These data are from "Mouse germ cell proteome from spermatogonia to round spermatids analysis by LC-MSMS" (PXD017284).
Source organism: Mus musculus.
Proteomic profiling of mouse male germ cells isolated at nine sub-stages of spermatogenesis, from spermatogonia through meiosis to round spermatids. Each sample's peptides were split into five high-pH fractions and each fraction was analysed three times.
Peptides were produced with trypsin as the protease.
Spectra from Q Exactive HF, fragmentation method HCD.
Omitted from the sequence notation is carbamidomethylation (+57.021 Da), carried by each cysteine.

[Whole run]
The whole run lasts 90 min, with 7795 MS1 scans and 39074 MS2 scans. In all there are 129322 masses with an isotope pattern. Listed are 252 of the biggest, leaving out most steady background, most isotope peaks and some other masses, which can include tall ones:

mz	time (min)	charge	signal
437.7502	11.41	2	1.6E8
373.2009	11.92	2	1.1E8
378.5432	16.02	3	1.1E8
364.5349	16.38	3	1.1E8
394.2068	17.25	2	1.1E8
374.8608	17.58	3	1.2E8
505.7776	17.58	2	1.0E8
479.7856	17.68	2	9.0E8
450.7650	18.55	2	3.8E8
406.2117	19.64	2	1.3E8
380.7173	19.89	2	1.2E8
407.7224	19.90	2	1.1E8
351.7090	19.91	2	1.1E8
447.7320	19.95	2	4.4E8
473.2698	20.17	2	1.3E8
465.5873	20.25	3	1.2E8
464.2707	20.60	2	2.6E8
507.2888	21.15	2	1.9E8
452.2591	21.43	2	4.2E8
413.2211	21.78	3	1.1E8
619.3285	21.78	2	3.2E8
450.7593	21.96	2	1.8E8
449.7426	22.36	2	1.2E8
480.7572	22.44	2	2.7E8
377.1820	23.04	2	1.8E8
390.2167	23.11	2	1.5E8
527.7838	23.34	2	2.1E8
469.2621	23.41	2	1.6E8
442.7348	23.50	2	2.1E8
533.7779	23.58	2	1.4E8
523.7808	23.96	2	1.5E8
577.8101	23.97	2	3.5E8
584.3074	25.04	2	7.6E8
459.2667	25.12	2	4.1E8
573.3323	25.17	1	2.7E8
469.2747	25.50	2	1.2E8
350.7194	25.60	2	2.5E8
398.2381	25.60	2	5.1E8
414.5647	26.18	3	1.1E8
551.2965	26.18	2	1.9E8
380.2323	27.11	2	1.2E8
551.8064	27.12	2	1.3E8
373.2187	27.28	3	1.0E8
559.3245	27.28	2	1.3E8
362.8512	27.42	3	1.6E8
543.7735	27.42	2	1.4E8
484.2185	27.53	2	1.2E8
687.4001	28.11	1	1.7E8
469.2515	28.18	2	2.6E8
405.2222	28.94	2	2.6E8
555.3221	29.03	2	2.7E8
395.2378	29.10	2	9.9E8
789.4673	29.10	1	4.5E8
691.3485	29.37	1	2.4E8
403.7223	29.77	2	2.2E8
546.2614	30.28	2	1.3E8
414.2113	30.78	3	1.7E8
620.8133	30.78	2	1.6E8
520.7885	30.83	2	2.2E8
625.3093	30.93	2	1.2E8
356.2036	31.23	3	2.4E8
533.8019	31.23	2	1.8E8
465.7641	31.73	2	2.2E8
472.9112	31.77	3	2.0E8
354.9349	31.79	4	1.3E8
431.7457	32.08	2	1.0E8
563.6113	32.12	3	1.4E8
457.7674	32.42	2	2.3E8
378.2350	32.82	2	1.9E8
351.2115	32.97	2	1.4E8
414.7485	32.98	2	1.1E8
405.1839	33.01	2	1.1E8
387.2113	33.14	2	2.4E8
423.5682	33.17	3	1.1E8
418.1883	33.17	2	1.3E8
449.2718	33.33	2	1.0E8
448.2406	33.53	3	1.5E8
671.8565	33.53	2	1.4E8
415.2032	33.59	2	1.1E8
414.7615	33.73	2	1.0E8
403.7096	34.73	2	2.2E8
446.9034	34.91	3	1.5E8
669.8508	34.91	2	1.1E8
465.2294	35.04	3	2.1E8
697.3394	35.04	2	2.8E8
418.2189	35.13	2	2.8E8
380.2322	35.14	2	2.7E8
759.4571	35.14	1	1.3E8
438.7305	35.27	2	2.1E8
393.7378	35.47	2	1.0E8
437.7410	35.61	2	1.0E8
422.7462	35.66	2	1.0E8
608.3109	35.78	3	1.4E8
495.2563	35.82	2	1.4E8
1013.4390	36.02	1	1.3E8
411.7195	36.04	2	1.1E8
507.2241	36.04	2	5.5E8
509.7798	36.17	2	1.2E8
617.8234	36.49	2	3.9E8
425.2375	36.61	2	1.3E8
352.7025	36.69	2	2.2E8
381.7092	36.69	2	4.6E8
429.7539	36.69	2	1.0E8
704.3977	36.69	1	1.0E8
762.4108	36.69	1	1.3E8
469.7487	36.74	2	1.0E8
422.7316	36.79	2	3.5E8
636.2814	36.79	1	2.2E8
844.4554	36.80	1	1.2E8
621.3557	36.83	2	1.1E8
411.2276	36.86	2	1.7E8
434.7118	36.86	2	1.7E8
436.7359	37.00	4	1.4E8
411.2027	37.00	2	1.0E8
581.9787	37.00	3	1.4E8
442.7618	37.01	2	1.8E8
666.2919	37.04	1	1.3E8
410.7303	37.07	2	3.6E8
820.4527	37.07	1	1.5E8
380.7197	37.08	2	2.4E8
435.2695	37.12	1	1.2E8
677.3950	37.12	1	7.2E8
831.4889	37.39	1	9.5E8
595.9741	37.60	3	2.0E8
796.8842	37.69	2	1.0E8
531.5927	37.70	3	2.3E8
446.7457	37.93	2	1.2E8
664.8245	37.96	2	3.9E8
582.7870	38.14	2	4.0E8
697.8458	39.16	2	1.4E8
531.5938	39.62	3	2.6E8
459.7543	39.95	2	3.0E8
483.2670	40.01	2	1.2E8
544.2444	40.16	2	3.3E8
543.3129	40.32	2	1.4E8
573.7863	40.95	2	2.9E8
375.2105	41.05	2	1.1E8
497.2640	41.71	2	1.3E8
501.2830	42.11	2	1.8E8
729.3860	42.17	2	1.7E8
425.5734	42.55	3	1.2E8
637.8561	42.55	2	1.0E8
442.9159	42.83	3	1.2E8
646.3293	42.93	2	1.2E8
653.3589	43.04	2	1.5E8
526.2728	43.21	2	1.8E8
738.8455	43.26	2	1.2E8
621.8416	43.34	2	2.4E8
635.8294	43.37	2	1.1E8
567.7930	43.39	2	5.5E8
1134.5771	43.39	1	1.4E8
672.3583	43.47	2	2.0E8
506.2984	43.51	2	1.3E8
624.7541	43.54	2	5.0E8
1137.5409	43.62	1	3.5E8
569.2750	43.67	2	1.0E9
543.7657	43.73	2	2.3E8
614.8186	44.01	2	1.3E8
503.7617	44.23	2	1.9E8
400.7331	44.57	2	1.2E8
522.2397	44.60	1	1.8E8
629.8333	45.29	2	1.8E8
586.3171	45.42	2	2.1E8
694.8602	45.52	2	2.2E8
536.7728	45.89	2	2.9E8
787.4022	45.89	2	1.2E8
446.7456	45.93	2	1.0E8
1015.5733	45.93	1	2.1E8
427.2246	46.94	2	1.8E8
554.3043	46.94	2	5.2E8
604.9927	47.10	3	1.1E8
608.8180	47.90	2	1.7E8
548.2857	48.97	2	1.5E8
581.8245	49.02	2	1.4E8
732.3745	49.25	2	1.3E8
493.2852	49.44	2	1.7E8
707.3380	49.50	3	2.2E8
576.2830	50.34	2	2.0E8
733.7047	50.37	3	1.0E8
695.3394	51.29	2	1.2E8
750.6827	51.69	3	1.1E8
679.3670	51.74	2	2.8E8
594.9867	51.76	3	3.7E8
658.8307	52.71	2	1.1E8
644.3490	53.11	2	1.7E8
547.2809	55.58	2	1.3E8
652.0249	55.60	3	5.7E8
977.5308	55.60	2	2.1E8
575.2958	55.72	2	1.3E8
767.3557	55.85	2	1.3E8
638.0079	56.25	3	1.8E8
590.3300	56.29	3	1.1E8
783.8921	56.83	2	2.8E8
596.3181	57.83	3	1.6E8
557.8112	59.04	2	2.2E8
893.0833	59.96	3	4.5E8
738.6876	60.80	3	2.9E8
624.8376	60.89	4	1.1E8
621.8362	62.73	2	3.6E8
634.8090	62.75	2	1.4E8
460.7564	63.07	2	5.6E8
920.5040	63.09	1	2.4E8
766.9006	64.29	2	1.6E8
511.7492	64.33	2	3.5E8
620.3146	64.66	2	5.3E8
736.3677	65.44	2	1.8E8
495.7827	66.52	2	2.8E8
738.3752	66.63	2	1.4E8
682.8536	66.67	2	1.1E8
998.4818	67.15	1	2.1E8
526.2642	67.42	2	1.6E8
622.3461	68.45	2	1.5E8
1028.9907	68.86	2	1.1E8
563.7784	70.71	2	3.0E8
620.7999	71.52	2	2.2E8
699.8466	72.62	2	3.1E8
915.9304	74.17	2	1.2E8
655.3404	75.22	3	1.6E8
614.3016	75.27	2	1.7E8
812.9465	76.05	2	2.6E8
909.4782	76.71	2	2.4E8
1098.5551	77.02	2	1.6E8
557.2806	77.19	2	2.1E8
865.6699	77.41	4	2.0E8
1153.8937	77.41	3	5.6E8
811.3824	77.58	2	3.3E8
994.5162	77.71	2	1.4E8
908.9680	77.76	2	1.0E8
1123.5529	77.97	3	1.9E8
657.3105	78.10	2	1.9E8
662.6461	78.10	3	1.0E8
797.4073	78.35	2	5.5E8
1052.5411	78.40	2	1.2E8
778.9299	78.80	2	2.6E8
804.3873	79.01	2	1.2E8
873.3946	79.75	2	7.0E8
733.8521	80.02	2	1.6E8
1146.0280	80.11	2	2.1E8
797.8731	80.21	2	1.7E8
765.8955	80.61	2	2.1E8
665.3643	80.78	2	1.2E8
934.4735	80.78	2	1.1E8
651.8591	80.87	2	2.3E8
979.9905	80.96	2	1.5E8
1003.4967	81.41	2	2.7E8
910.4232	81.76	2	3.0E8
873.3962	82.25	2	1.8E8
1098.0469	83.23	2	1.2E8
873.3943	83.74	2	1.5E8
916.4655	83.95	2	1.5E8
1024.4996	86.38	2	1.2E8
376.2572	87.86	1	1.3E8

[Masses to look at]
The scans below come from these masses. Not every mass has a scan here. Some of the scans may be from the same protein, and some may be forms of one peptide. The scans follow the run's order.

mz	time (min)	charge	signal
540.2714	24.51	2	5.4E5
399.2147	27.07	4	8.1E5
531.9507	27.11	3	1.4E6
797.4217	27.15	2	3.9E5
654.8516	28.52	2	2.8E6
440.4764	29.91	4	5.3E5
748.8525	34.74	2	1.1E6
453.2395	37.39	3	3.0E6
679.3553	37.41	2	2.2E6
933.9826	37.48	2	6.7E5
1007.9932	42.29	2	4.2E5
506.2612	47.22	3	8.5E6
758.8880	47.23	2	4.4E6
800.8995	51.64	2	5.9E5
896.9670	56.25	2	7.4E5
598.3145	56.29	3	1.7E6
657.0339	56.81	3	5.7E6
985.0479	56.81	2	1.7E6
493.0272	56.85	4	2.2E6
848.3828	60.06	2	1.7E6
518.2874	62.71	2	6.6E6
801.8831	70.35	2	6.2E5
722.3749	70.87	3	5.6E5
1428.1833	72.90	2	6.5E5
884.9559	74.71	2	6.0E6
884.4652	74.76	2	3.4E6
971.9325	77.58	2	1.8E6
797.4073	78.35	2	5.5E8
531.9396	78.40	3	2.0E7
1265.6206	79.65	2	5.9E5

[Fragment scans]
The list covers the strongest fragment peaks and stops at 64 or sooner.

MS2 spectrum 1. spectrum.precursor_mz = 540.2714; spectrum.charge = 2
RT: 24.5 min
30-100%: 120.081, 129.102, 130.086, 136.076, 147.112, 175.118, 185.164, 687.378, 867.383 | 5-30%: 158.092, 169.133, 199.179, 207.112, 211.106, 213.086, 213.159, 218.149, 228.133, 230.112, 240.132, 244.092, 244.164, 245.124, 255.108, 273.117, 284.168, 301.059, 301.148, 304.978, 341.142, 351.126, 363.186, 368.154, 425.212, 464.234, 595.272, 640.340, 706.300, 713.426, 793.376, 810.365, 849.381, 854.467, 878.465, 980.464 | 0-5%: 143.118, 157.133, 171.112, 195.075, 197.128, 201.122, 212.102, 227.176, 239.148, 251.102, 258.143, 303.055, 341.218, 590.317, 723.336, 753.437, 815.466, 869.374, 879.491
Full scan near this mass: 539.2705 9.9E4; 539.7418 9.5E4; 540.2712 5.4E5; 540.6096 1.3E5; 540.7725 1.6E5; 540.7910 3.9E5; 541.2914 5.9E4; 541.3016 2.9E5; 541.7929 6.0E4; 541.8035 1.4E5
Likeliest peptide: VLGSQMTSEK
Confidence: almost certain
Next best: nothing close
Peak labels:
- a2, 185.16
- y8, 867.38
- y1-H2O, 129.10
- y1, 147.11
- y1-NH3, 130.09
- y4, 464.23
- b2, 213.16
- y3, 363.19
- y5, 595.27
- y9, 980.46
- y7, 810.37
- y8-H2O, 849.38
- internal GSQ-H2O, 255.11
- internal GSQ, 273.12
- y6-NH3, 706.30
- y2-H2O, 258.14
- y6, 723.34

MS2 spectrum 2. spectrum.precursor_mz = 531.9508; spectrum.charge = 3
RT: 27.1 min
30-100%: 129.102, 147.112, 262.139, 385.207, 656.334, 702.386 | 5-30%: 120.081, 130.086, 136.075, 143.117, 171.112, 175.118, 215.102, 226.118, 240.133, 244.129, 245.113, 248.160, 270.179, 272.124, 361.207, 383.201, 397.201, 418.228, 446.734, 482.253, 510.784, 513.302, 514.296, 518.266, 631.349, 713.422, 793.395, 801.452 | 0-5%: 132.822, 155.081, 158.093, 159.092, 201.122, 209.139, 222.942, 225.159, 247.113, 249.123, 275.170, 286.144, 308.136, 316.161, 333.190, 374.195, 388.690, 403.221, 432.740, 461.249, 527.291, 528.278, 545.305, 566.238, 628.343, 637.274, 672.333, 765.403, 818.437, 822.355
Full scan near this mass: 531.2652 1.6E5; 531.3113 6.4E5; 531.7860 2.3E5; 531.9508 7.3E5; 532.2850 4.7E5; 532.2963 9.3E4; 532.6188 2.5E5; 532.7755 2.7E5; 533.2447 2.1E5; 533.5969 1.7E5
Likeliest peptide: ERELQHVALGGAGTR
Confidence: almost certain
Next best: nothing close
Peak labels:
- y8, 702.39
- b5, 656.33
- b6²⁺, 397.20
- y1, 175.12
- y6, 518.27
- y7, 631.35
- b6, 793.40
- y9, 801.45
- b8²⁺, 482.25
- b7²⁺, 446.73
- a5, 628.34
- y1-NH3, 158.09
- y5, 461.25
- y3, 333.19
- b4, 528.28
- internal RELQ, 527.29
- a6, 765.40
- b6-NH3²⁺, 388.69
- y3-NH3, 316.16

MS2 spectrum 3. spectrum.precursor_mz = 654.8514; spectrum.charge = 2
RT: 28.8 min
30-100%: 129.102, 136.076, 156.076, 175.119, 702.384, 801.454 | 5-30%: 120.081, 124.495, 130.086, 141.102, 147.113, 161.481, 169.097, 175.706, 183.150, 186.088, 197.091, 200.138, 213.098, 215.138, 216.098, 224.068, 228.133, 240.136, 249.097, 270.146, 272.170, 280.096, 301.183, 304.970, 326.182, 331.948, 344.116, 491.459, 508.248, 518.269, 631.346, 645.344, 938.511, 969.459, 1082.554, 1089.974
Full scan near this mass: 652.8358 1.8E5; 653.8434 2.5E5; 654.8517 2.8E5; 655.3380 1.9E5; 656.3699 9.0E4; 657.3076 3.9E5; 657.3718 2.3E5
Relative to scan 2, the neutral mass is about 285.14 Da lighter. The peaks in common include that scan's y1, y6, y7, y8 and y9. Moved by the same mass: scan 2's b6 to 508.25 (b4 here).
Likeliest peptide: ELQHVALGGAGTR
Confidence: almost certain
Next best: nothing close
Peak labels:
- y8, 702.38
- y9, 801.45
- y1, 175.12
- internal LGG, 228.13
- y6, 518.27
- y10, 938.51
- y7, 631.35
- internal GGA, 186.09
- b4, 508.25
- a2, 215.14

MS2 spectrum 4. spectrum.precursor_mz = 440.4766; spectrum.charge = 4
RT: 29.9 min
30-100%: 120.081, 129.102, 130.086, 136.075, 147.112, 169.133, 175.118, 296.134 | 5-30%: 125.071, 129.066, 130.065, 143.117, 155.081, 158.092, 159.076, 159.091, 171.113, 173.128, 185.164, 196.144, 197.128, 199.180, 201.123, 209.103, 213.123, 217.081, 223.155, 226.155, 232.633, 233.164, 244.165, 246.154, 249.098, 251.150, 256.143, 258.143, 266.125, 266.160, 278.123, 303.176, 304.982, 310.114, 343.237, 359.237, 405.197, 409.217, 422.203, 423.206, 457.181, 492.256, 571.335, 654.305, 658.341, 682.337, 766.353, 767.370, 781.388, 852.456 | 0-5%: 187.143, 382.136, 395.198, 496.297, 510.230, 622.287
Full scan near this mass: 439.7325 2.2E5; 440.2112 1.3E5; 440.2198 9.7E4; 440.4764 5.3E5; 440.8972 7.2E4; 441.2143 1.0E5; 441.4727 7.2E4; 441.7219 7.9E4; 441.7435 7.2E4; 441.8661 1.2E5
Likeliest peptide: SAHLTNPWN[Deamidated]EHKPVK
Confidence: more likely than not
Next best: nothing close
Peak labels:
- y1-H2O, 129.10
- y1, 147.11
- y1-NH3, 130.09
- b3, 296.13
- W immonium, 159.09
- y3, 343.24
- b4, 409.22
- y7, 852.46
- b5-H2O, 492.26
- b2, 159.08
- b3-H2O, 278.12
- internal N[Deamidated]EHK, 510.23
- internal N[Deamidated]EH, 382.14

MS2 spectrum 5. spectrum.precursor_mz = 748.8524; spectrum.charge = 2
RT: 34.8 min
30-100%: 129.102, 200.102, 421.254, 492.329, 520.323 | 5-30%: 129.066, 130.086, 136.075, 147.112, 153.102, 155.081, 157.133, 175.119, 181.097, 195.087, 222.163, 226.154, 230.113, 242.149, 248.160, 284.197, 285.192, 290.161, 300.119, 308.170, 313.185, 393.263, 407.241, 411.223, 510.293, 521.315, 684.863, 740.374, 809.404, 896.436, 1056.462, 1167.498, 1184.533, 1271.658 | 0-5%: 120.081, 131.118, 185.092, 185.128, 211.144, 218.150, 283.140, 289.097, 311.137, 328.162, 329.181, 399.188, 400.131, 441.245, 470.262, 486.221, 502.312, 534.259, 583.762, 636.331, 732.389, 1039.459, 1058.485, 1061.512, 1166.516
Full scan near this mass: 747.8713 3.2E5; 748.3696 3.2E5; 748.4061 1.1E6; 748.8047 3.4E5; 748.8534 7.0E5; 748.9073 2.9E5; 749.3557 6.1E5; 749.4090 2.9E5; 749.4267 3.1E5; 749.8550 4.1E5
Likeliest peptide: AGALQCSPSDVYTK
Confidence: almost certain
Next best: nothing close
Peak labels:
- b3, 200.10
- y1-H2O, 129.10
- y9, 1056.46
- y7, 809.40
- internal GAL, 242.15
- y8, 896.44
- y1, 147.11
- a4, 285.19
- y10-NH3, 1167.50
- y3, 411.22
- y1-NH3, 130.09
- b4, 313.19
- y2, 248.16
- b2, 129.07
- internal PSD, 300.12
- y4, 510.29
- y10, 1184.53
- Y immonium, 136.08
- internal PSDV, 399.19
- y10-H2O²⁺, 583.76
- b5, 441.25
- y10-H2O, 1166.52

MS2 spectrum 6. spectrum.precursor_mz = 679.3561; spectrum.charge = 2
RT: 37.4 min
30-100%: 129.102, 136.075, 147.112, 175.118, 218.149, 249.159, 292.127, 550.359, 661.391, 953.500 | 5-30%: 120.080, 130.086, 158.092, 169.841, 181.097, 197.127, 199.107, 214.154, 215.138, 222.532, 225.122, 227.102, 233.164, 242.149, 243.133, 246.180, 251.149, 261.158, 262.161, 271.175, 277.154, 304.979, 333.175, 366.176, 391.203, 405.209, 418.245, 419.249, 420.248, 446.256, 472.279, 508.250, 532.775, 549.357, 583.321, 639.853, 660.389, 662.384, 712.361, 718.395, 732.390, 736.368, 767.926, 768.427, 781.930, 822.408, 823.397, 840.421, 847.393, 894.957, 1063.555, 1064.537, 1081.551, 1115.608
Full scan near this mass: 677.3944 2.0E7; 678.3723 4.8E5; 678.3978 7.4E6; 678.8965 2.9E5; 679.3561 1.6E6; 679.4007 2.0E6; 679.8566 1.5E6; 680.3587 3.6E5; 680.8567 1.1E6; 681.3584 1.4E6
Likeliest peptide: IYQLQEHIDAK
Confidence: almost certain
Next best: nothing close
Peak labels:
- Y immonium, 136.08
- y1-H2O, 129.10
- a2, 249.16
- y1, 147.11
- y2, 218.15
- y8, 953.50
- b3, 405.21
- y1-NH3, 130.09
- y5, 583.32
- b2, 277.15
- y3, 333.18
- y7-NH3, 823.40
- y6, 712.36
- y9-NH3, 1064.54
- y7, 840.42
- y9, 1081.55
- internal LQEH, 508.25
- internal HID, 366.18
- y4, 446.26
- y9-NH3²⁺, 532.78
- y9-H2O, 1063.56
- y7-H2O, 822.41

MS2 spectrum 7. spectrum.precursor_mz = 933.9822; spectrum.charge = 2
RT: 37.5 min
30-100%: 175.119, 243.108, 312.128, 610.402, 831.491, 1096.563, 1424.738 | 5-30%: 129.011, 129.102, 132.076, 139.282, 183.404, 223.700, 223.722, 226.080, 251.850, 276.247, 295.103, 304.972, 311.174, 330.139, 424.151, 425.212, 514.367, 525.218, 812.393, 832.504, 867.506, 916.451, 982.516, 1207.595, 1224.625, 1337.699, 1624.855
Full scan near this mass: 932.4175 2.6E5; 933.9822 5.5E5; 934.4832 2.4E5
Likeliest peptide: NQSLSLQNDQEPPLKR
Confidence: almost certain
Next best: nothing close
Peak labels:
- y5, 610.40
- b2, 243.11
- y1, 175.12
- y12, 1424.74
- b3-H2O, 312.13
- y9, 1096.56
- y10, 1224.63
- b3, 330.14
- y8, 982.52
- b2-NH3, 226.08
- y14, 1624.86
- y11, 1337.70
- b4-H2O, 425.21
- y7, 867.51
- y10-NH3, 1207.60

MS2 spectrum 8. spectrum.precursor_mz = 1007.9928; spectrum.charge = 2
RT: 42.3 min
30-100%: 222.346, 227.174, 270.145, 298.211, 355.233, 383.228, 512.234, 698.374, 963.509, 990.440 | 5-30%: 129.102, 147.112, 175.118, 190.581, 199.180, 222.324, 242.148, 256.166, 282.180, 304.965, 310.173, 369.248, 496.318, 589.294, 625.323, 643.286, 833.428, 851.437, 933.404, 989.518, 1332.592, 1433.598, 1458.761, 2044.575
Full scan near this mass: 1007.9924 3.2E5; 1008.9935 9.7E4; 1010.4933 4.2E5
Likeliest peptide: LLAAVNTGADVGPSCQGQEK
Confidence: highly likely
Next best: nothing close
Peak labels:
- y9, 990.44
- b3, 298.21
- internal LAAV, 355.23
- b2, 227.17
- b4, 369.25
- y8, 933.40
- a2, 199.18
- internal AAV, 242.15
- y13, 1332.59
- y5, 589.29
- y1, 147.11
- internal LAA, 256.17
- y1-H2O, 129.10

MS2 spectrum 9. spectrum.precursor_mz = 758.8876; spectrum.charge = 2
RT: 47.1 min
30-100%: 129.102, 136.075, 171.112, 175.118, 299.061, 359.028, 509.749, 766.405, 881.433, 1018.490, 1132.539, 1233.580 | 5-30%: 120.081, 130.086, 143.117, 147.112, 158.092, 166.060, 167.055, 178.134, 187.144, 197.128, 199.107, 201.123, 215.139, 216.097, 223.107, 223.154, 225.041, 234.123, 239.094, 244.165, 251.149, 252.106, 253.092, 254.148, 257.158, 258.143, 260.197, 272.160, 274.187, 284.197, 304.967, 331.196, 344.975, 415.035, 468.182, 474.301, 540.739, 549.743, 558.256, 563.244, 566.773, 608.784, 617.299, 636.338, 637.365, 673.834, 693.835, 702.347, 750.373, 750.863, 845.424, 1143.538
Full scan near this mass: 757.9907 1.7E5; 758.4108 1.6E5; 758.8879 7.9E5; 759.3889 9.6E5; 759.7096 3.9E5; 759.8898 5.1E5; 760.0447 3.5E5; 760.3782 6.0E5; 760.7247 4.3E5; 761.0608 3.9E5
Likeliest peptide: IGITNHDEYSLVR
Confidence: almost certain
Next best: nothing close
Peak labels:
- y7, 881.43
- y1, 175.12
- y8, 1018.49
- y6, 766.41
- y9, 1132.54
- b2, 171.11
- y10, 1233.58
- y8²⁺, 509.75
- Y immonium, 136.08
- y5, 637.37
- y10²⁺, 617.30
- a2, 143.12
- y12²⁺, 702.35
- y9²⁺, 566.77
- y10-NH3²⁺, 608.78
- internal GIT, 272.16
- parent-NH3²⁺, 750.37
- y4, 474.30
- internal IT-CO, 187.14
- internal IT, 215.14
- internal TN, 216.10
- internal HD, 253.09
- internal GIT-H2O, 254.15
- y11²⁺, 673.83
- y1-NH3, 158.09
- b6, 636.34
- b3, 284.20
- internal SL, 201.12
- internal NH, 252.11
- internal TNHD, 468.18
- y2-NH3, 257.16
- internal IT-H2O, 197.13
- y12-NH3²⁺, 693.84
- y9-NH3²⁺, 558.26
- y2, 274.19

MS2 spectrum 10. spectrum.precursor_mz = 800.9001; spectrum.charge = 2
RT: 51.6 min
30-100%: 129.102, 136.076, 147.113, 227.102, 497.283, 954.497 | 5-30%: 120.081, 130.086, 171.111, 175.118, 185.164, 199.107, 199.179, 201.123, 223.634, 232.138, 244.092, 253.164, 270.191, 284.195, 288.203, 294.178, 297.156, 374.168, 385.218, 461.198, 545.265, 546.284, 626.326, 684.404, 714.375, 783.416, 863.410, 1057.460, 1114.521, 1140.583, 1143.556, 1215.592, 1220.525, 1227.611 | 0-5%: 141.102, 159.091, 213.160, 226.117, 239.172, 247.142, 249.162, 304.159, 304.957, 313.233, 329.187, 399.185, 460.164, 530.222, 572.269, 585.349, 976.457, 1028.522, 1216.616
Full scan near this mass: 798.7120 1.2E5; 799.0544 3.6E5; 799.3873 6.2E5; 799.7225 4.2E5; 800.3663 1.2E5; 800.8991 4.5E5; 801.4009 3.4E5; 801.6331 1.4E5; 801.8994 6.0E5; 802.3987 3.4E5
Likeliest peptide: PEFSSVPAQISPEGR
Confidence: almost certain
Next best: nothing close
Peak labels:
- y9, 954.50
- b2, 227.10
- F immonium, 120.08
- y1, 175.12
- b11, 1143.56
- a2, 199.11
- y12, 1227.61
- y2, 232.14
- b3, 374.17
- y11, 1140.58
- y5, 545.27
- b4, 461.20
- internal PAQ, 297.16
- b5-H2O, 530.22

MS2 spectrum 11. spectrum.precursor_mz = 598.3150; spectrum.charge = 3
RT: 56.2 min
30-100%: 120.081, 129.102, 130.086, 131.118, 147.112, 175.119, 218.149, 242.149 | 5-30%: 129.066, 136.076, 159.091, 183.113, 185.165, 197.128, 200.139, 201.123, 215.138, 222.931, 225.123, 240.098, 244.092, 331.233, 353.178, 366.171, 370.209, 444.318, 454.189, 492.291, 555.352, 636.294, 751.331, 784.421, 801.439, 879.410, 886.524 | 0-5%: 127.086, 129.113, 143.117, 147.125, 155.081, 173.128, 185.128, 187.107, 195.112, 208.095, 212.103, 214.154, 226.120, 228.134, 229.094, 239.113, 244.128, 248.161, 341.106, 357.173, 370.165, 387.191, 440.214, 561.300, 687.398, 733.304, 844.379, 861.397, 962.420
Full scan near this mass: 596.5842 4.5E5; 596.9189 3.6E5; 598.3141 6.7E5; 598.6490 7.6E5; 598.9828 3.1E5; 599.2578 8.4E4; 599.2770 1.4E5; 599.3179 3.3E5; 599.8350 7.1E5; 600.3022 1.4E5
Likeliest peptide: LQQLEDKLNNELLAK plus an aluminium ion in place of three protons (+23.958 Da), site not determined
Confidence: highly likely
Next best: nothing close
Peak labels:
- y1-H2O, 129.10
- y1, 147.11
- y1-NH3, 130.09
- y2, 218.15
- b2, 242.15
- y3, 331.23
- y4, 444.32
- b2-NH3, 225.12
- y2-H2O, 200.14
- b5, 636.29
- y2-NH3, 201.12
- b6, 751.33
- b7, 879.41
- y7, 801.44
- y7-NH3, 784.42
- b3, 370.21
- internal NE, 244.09
- b3-NH3, 353.18
- y5-H2O, 555.35
- a2, 214.15
- internal LA, 185.13
- y6, 687.40
- b6-H2O, 733.30
- b7-H2O, 861.40
- b7²⁺, 440.21
- internal NN, 229.09
- internal LN, 228.13
- internal NEL, 357.17
- internal DK, 244.13

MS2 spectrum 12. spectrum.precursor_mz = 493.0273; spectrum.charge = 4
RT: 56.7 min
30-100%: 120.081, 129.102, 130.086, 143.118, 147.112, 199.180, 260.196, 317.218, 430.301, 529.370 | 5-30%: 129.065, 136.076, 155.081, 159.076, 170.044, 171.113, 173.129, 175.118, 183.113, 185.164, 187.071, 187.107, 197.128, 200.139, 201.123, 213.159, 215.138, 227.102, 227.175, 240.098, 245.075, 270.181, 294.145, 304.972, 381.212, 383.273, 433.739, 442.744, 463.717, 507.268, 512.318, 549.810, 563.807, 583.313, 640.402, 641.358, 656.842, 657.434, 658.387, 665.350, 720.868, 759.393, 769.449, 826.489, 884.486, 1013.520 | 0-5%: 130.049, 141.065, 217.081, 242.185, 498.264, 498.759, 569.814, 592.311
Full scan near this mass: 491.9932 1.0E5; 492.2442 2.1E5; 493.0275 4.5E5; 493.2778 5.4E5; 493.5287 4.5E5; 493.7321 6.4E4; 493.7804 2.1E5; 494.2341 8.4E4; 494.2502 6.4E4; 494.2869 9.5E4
Likeliest peptide: LLREEKDELGEQVLGLK
Confidence: almost certain
Next best: nothing close
Peak labels:
- y4, 430.30
- y3, 317.22
- y1, 147.11
- y1-NH3, 130.09
- y1-H2O, 129.10
- a2, 199.18
- y5, 529.37
- internal LG-CO, 143.12
- y2, 260.20
- b5, 641.36
- internal LG, 171.11
- y6-NH3, 640.40
- b7, 884.49
- internal VLG, 270.18
- internal GE, 187.07
- internal DE, 245.08
- b8, 1013.52
- b7²⁺, 442.74
- b8²⁺, 507.27
- internal VL-CO, 185.16
- b6, 769.45
- internal VL, 213.16
- b3, 383.27
- b11²⁺, 656.84
- b12²⁺, 720.87
- b9²⁺, 563.81
- b2, 227.18
- b10-H2O²⁺, 583.31
- y6, 657.43
- internal GE-CO, 159.08
- b4, 512.32
- b7-H2O²⁺, 433.74
- b10²⁺, 592.31
- b8-H2O²⁺, 498.26
- y2-H2O, 242.19
- internal DE-CO, 217.08

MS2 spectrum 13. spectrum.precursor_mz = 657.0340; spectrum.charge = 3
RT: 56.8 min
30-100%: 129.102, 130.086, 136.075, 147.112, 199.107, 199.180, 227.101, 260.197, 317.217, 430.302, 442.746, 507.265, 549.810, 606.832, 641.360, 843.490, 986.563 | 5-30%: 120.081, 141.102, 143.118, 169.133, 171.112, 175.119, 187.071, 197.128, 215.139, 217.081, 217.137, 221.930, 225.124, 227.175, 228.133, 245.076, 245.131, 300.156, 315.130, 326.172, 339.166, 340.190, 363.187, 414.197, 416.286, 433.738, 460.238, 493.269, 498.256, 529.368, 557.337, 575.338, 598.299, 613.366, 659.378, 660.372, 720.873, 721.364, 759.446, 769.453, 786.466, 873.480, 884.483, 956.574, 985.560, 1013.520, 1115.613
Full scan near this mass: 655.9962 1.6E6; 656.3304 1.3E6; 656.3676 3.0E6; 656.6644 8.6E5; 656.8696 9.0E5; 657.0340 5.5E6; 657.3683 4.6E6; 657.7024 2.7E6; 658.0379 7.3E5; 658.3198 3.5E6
Same neutral mass as scan 12, at another charge and at about the same time. Shared peaks include that scan's b8, b8²⁺, b12²⁺, y1, y2, y3, y4 and y5.
Likeliest peptide: LLREEKDELGEQVLGLK
Confidence: almost certain
Next best: nothing close
Peak labels:
- y1, 147.11
- y8, 843.49
- y1-H2O, 129.10
- y1-NH3, 130.09
- y3, 317.22
- y4, 430.30
- a2, 199.18
- b5, 641.36
- y2, 260.20
- b7²⁺, 442.75
- b8²⁺, 507.27
- b6, 769.45
- internal GEQ, 315.13
- b7, 884.48
- b8, 1013.52
- y9, 956.57
- b7-H2O²⁺, 433.74
- y5, 529.37
- y7, 786.47
- internal DE, 245.08
- b12²⁺, 720.87
- internal GE, 187.07
- internal QV, 228.13
- internal GEQV, 414.20
- internal ELG, 300.16
- internal LG, 171.11
- a5, 613.37
- internal DE-CO, 217.08
- b2, 227.18
- b8-H2O²⁺, 498.26
- internal LG-CO, 143.12

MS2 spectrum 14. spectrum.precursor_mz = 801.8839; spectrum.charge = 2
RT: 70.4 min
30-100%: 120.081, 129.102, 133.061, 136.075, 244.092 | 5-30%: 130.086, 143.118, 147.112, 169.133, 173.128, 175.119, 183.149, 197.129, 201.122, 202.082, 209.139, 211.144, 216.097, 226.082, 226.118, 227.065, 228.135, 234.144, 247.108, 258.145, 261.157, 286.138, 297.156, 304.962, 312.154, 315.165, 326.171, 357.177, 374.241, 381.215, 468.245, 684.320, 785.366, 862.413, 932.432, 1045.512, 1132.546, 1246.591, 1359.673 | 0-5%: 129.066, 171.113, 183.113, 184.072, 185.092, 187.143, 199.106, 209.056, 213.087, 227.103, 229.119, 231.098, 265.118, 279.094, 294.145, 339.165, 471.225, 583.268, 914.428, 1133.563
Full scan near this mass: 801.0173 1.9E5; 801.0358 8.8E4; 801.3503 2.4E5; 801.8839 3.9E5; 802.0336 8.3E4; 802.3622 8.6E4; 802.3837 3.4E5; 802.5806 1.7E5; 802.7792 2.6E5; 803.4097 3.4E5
Likeliest peptide: DQINSIFTTDSFSK
Confidence: almost certain
Next best: nothing close
Peak labels:
- b2, 244.09
- y1-H2O, 129.10
- F immonium, 120.08
- y8, 932.43
- y1, 147.11
- internal IF, 261.16
- y4, 468.25
- y11, 1246.59
- b2-NH3, 227.07
- y10, 1132.55
- y1-NH3, 130.09
- y7, 785.37
- internal INS, 315.17
- internal SI-CO, 173.13
- b2-H2O, 226.08
- y9, 1045.51
- b3, 357.18
- y2, 234.14
- a2, 216.10
- y12, 1359.67
- internal INS-H2O, 297.16
- internal IN, 228.14
- internal SI, 201.12
- y3, 381.22
- internal NS, 202.08
- y6, 684.32
- b3-H2O, 339.17
- y5, 583.27
- internal NS-H2O, 184.07
- y8-H2O, 914.43
- internal SI-H2O, 183.11
- b4, 471.23

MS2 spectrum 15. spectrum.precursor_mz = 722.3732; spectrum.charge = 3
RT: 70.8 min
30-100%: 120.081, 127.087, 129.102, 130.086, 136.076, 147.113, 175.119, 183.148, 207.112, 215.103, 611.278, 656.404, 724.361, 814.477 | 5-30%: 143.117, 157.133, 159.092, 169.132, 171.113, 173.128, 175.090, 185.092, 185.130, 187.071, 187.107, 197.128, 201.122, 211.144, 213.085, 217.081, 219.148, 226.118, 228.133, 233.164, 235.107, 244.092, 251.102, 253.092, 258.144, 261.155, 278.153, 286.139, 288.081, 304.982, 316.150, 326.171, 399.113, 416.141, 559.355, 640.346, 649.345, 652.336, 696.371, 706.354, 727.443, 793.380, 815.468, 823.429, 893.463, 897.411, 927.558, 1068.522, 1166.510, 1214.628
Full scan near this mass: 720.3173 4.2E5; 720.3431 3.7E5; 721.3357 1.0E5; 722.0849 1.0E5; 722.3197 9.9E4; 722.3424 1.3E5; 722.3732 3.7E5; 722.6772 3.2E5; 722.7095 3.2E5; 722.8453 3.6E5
Likeliest peptide: DHSSLALVQN[Deamidated]GDISAPSAILR
Confidence: highly likely
Next best: nothing close
Peak labels:
- y8, 814.48
- b6, 611.28
- y6, 656.40
- y1, 175.12
- b7, 724.36
- internal GDI, 286.14
- b8, 823.43
- y12, 1214.63
- y7, 727.44
- y9, 927.56
- b2, 253.09
- internal N[Deamidated]GD, 288.08
- internal QN[Deamidated]GD, 416.14
- b7-H2O, 706.35
- internal DIS, 316.15
- y5, 559.36

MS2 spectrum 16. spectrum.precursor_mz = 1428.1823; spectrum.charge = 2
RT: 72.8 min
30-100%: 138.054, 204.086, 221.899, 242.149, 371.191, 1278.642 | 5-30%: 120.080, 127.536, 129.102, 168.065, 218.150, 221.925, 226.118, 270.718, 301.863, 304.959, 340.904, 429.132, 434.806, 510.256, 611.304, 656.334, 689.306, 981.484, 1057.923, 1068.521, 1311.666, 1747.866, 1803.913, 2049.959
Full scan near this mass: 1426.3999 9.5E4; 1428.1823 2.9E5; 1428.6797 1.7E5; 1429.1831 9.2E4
Likeliest peptide: LQEMGFVDMGPENKPLSLQETYEAK with an M+1 precursor
Confidence: highly likely
Next best: nothing close
Peak labels:
- y11, 1278.64
- b3, 371.19
- b2, 242.15
- y9, 1068.52
- y16, 1803.91
- y4, 510.26
- y5, 611.30
- y18, 2049.96
- y1-H2O, 129.10
- F immonium, 120.08
- y2, 218.15
- y8, 981.48
- b6-NH3, 689.31

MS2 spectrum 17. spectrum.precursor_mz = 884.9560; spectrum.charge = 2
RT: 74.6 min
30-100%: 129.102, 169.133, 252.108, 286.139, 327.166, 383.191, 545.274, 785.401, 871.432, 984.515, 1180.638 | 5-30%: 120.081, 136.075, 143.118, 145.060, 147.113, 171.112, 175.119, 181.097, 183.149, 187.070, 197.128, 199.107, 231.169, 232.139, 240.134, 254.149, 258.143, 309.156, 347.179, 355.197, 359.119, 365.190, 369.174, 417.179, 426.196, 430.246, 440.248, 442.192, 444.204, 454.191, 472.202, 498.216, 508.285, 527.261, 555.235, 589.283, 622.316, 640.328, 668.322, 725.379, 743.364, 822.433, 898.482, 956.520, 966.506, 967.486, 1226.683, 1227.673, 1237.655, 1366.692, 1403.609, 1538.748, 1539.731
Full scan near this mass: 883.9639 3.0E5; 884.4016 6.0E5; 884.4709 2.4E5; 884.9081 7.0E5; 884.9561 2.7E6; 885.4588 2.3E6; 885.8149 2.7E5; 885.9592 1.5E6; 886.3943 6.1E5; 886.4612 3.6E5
Likeliest peptide: KMGLDPTQLPVGEN[Deamidated]GIV
Confidence: almost certain
Next best: nothing close
Peak labels:
- b9, 984.52
- b5, 545.27
- y8, 785.40
- internal GLDP, 383.19
- b11, 1180.64
- b8, 871.43
- internal GLD, 286.14
- internal PTQ, 327.17
- internal PVGEN[Deamidated]G, 555.24
- y2, 231.17
- internal PVGEN[Deamidated], 498.22
- internal PTQ-H2O, 309.16
- internal PTQL, 440.25
- b13, 1366.69
- b15, 1538.75
- a9, 956.52
- internal PVG, 254.15
- internal GEN[Deamidated]G, 359.12
- y6, 589.28
- b5-H2O, 527.26
- b12, 1237.66
- y9, 898.48
- b9-H2O, 966.51
- internal DPTQ, 442.19
- b4, 430.25
- internal MGLD, 417.18
- b9-NH3, 967.49

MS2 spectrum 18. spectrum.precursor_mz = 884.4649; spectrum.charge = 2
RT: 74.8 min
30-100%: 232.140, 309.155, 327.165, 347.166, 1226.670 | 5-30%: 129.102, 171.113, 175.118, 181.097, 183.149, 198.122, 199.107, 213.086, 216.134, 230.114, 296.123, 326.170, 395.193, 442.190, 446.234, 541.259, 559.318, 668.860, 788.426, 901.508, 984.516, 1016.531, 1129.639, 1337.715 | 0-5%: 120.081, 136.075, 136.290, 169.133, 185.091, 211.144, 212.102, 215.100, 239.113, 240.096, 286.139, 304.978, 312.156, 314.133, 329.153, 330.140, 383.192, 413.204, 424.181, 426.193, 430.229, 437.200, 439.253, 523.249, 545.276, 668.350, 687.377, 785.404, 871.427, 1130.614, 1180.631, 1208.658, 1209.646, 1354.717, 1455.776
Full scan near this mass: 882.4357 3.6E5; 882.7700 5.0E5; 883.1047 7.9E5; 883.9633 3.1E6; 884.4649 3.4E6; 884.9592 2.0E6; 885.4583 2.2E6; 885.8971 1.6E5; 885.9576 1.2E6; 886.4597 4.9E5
Against scan 17, this peptide measures about 0.98 Da lighter. The peaks in common include scan 17's b5, b8, b9 and b11.
Likeliest peptide: KMGLDPTQLPVGENGIV
Confidence: highly likely
Next best: nothing close
Peak labels:
- b9, 984.52
- y7, 687.38
- b5, 545.28
- b8, 871.43
- b11, 1180.63

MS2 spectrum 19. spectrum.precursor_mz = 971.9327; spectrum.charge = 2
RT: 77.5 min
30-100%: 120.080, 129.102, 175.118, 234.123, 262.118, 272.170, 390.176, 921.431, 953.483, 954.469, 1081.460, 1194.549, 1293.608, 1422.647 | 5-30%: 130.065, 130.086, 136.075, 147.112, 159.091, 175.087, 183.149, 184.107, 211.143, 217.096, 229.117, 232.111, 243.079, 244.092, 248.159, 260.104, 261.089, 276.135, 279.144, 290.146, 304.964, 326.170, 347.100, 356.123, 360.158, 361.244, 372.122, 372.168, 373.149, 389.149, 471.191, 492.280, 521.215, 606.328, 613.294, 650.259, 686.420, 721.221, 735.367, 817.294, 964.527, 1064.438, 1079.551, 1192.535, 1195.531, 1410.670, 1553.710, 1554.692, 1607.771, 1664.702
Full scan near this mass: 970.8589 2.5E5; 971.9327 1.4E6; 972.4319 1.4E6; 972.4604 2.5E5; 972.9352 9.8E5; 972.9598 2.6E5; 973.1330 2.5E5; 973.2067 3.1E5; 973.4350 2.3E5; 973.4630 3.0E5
Likeliest peptide: NFQMEVLCGEENMLTK
Confidence: almost certain
Next best: nothing close
Peak labels:
- b3, 390.18
- y10, 1194.55
- y9, 1081.46
- a2, 234.12
- F immonium, 120.08
- y8, 921.43
- b2, 262.12
- y11, 1293.61
- y1-H2O, 129.10
- y12, 1422.65
- y2, 248.16
- y5, 606.33
- internal FQ, 276.14
- y1, 147.11
- b4, 521.22
- internal QME, 389.15
- y6, 735.37
- b5, 650.26
- y3, 361.24
- b3-NH3, 373.15
- y4, 492.28
- internal ME, 261.09
- internal QM, 260.10
- y9-NH3, 1064.44
- y1-NH3, 130.09
- internal EN, 244.09
- internal MEV, 360.16
- internal QM-CO, 232.11
- internal EV, 229.12
- b3-H2O, 372.17
- internal CGE, 347.10
- internal ME-H2O, 243.08

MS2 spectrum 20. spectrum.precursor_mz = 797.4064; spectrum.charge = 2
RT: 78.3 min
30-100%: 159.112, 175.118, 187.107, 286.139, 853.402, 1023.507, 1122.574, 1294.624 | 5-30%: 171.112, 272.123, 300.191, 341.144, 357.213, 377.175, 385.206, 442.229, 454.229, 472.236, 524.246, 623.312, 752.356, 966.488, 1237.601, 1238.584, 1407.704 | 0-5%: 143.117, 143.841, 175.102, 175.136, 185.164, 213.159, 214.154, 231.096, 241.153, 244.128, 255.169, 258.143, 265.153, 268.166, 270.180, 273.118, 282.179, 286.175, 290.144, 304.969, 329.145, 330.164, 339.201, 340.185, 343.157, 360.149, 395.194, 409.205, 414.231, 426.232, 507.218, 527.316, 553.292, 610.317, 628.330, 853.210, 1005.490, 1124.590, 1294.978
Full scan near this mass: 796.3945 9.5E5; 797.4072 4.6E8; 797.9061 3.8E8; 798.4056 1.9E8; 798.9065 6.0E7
Likeliest peptide: SVLGDVGITEVFSDR
Confidence: almost certain
Next best: nothing close
Peak labels:
- y9, 1023.51
- a2, 159.11
- b2, 187.11
- internal LGD, 286.14
- y7, 853.40
- y12, 1294.62
- y1, 175.12
- y10, 1122.57
- y8, 966.49
- y5, 623.31
- y13, 1407.70
- b4, 357.21
- y11, 1237.60
- y6, 752.36
- y4, 524.25
- b3, 300.19
- b5-H2O, 454.23
- b5, 472.24
- y3, 377.18
- internal LG, 171.11
- internal VLGD, 385.21
- internal GDV, 272.12
- internal VL, 213.16
- internal GDVG, 329.15
- b3-H2O, 282.18
- y9-H2O, 1005.49
- b4-H2O, 339.20
- y4-NH3, 507.22
- y2, 290.14
- internal LG-CO, 143.12
- y3-NH3, 360.15
- internal TE, 231.10
- b6-H2O, 553.29
- b7-H2O, 610.32
- internal TEV, 330.16
- y2-NH3, 273.12
- internal VL-CO, 185.16
- internal VLG, 270.18
- b7, 628.33

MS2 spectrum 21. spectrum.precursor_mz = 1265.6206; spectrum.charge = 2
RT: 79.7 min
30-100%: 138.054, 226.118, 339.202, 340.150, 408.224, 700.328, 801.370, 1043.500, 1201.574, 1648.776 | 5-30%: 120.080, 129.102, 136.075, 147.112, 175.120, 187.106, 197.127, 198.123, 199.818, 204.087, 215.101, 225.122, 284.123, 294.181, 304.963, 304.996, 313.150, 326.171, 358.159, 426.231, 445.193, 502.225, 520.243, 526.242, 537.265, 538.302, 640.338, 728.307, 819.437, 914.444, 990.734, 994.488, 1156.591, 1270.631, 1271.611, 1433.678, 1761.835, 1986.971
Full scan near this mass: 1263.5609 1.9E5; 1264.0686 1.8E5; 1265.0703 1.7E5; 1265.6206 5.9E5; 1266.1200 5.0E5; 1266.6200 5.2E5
Likeliest peptide: ELDVSPQLSQYNLELTYENFK
Confidence: almost certain
Next best: nothing close
Peak labels:
- internal PQ, 226.12
- y13, 1648.78
- b3-H2O, 340.15
- y5, 700.33
- y6, 801.37
- internal PQL, 339.20
- y3, 408.22
- y8, 1043.50
- y16, 1986.97
- y7, 914.44
- b2-H2O, 225.12
- b3, 358.16
- y11, 1433.68
- y10, 1270.63
- internal VS, 187.11
- y14, 1761.84
- y4, 537.27
- y1, 147.11
- y1-H2O, 129.10
- internal PQ-CO, 198.12
- y2, 294.18
- Y immonium, 136.08
- internal SPQ, 313.15
- b5-H2O, 526.24
- internal SPQL, 426.23
- y9, 1156.59
- y4-NH3, 520.24
- F immonium, 120.08
- internal DV, 215.10

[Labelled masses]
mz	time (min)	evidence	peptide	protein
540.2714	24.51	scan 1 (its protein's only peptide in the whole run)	VLGSQMTSEK	Arhgap19 (rests on one peptide)
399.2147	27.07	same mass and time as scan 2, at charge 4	ERELQHVALGGAGTR	Scamp3
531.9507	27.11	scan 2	ERELQHVALGGAGTR	Scamp3
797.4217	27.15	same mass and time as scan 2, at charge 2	ERELQHVALGGAGTR	Scamp3
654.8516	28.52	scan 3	ELQHVALGGAGTR	Scamp3
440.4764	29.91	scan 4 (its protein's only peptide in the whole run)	SAHLTNPWN[Deamidated]EHKPVK (uncertain)	Ythdc1, if the peptide is right (rests on one peptide)
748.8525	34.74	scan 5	AGALQCSPSDVYTK	Tln1
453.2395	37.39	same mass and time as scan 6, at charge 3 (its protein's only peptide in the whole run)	IYQLQEHIDAK	Paat (rests on one peptide)
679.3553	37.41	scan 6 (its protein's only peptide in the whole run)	IYQLQEHIDAK	Paat (rests on one peptide)
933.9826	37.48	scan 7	NQSLSLQNDQEPPLKR	Trmt5
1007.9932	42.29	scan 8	LLAAVNTGADVGPSCQGQEK	Ankrd31
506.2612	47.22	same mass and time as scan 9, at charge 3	IGITNHDEYSLVR	Tln1
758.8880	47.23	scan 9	IGITNHDEYSLVR	Tln1
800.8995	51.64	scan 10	PEFSSVPAQISPEGR	Tln1
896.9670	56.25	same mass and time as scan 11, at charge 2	LQQLEDKLNNELLAK with an aluminium ion in place of three protons (+23.958 Da); the site is not settled	SERPINA1 of Bos taurus, a contaminant
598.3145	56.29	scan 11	LQQLEDKLNNELLAK + an aluminium ion in place of three protons (+23.958 Da) (site open)	SERPINA1 of Bos taurus, a contaminant
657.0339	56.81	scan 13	LLREEKDELGEQVLGLK	Rnf40
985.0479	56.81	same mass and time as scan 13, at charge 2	LLREEKDELGEQVLGLK	Rnf40
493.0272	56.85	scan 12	LLREEKDELGEQVLGLK	Rnf40
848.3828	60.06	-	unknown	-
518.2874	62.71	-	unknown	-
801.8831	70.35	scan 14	DQINSIFTTDSFSK	Ankrd31
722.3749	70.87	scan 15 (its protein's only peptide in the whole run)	DHSSLALVQN[Deamidated]GDISAPSAILR	Ankrd40 (rests on one peptide)
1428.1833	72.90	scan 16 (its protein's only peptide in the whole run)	LQEMGFVDMGPENKPLSLQETYEAK with an M+1 precursor	Septin10 (rests on one peptide)
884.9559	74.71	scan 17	KMGLDPTQLPVGEN[Deamidated]GIV	Apip
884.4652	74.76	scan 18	KMGLDPTQLPVGENGIV	Apip
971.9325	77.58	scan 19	NFQMEVLCGEENMLTK	Trmt5
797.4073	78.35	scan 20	SVLGDVGITEVFSDR	SERPINA1 of Bos taurus, a contaminant
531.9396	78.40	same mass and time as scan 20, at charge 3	SVLGDVGITEVFSDR	SERPINA1 of Bos taurus, a contaminant
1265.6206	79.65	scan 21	ELDVSPQLSQYNLELTYENFK	Trmt5

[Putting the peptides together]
- Scans 2 and 3: 2 peptides of Secretory carrier-associated membrane protein 3 (Scamp3, O35609). These scans cover residues 119-133 of its 349 residues.
- Scans 5, 9 and 10: 3 peptides of Talin-1 (Tln1, P26039). These scans cover residues 119-131, 1579-1593 and 1934-1947 of its 2541 residues.
- Scans 7, 19 and 21: 3 peptides of tRNA (guanine(37)-N(1))-methyltransferase (Trmt5, Q9D0C4). These scans cover residues 154-174, 242-257 and 469-484 of its 501 residues.
- Scans 8 and 14: 2 peptides of Ankyrin repeat domain-containing protein 31 (Ankrd31, A0A140LI88). These scans cover residues 289-308 and 419-432 of its 1857 residues.
- Scans 11 and 20: 2 peptides of Alpha-1-antiproteinase (SERPINA1, P34955, Bos taurus), a common contaminant. These scans cover residues 282-296 and 323-337 of its 416 residues.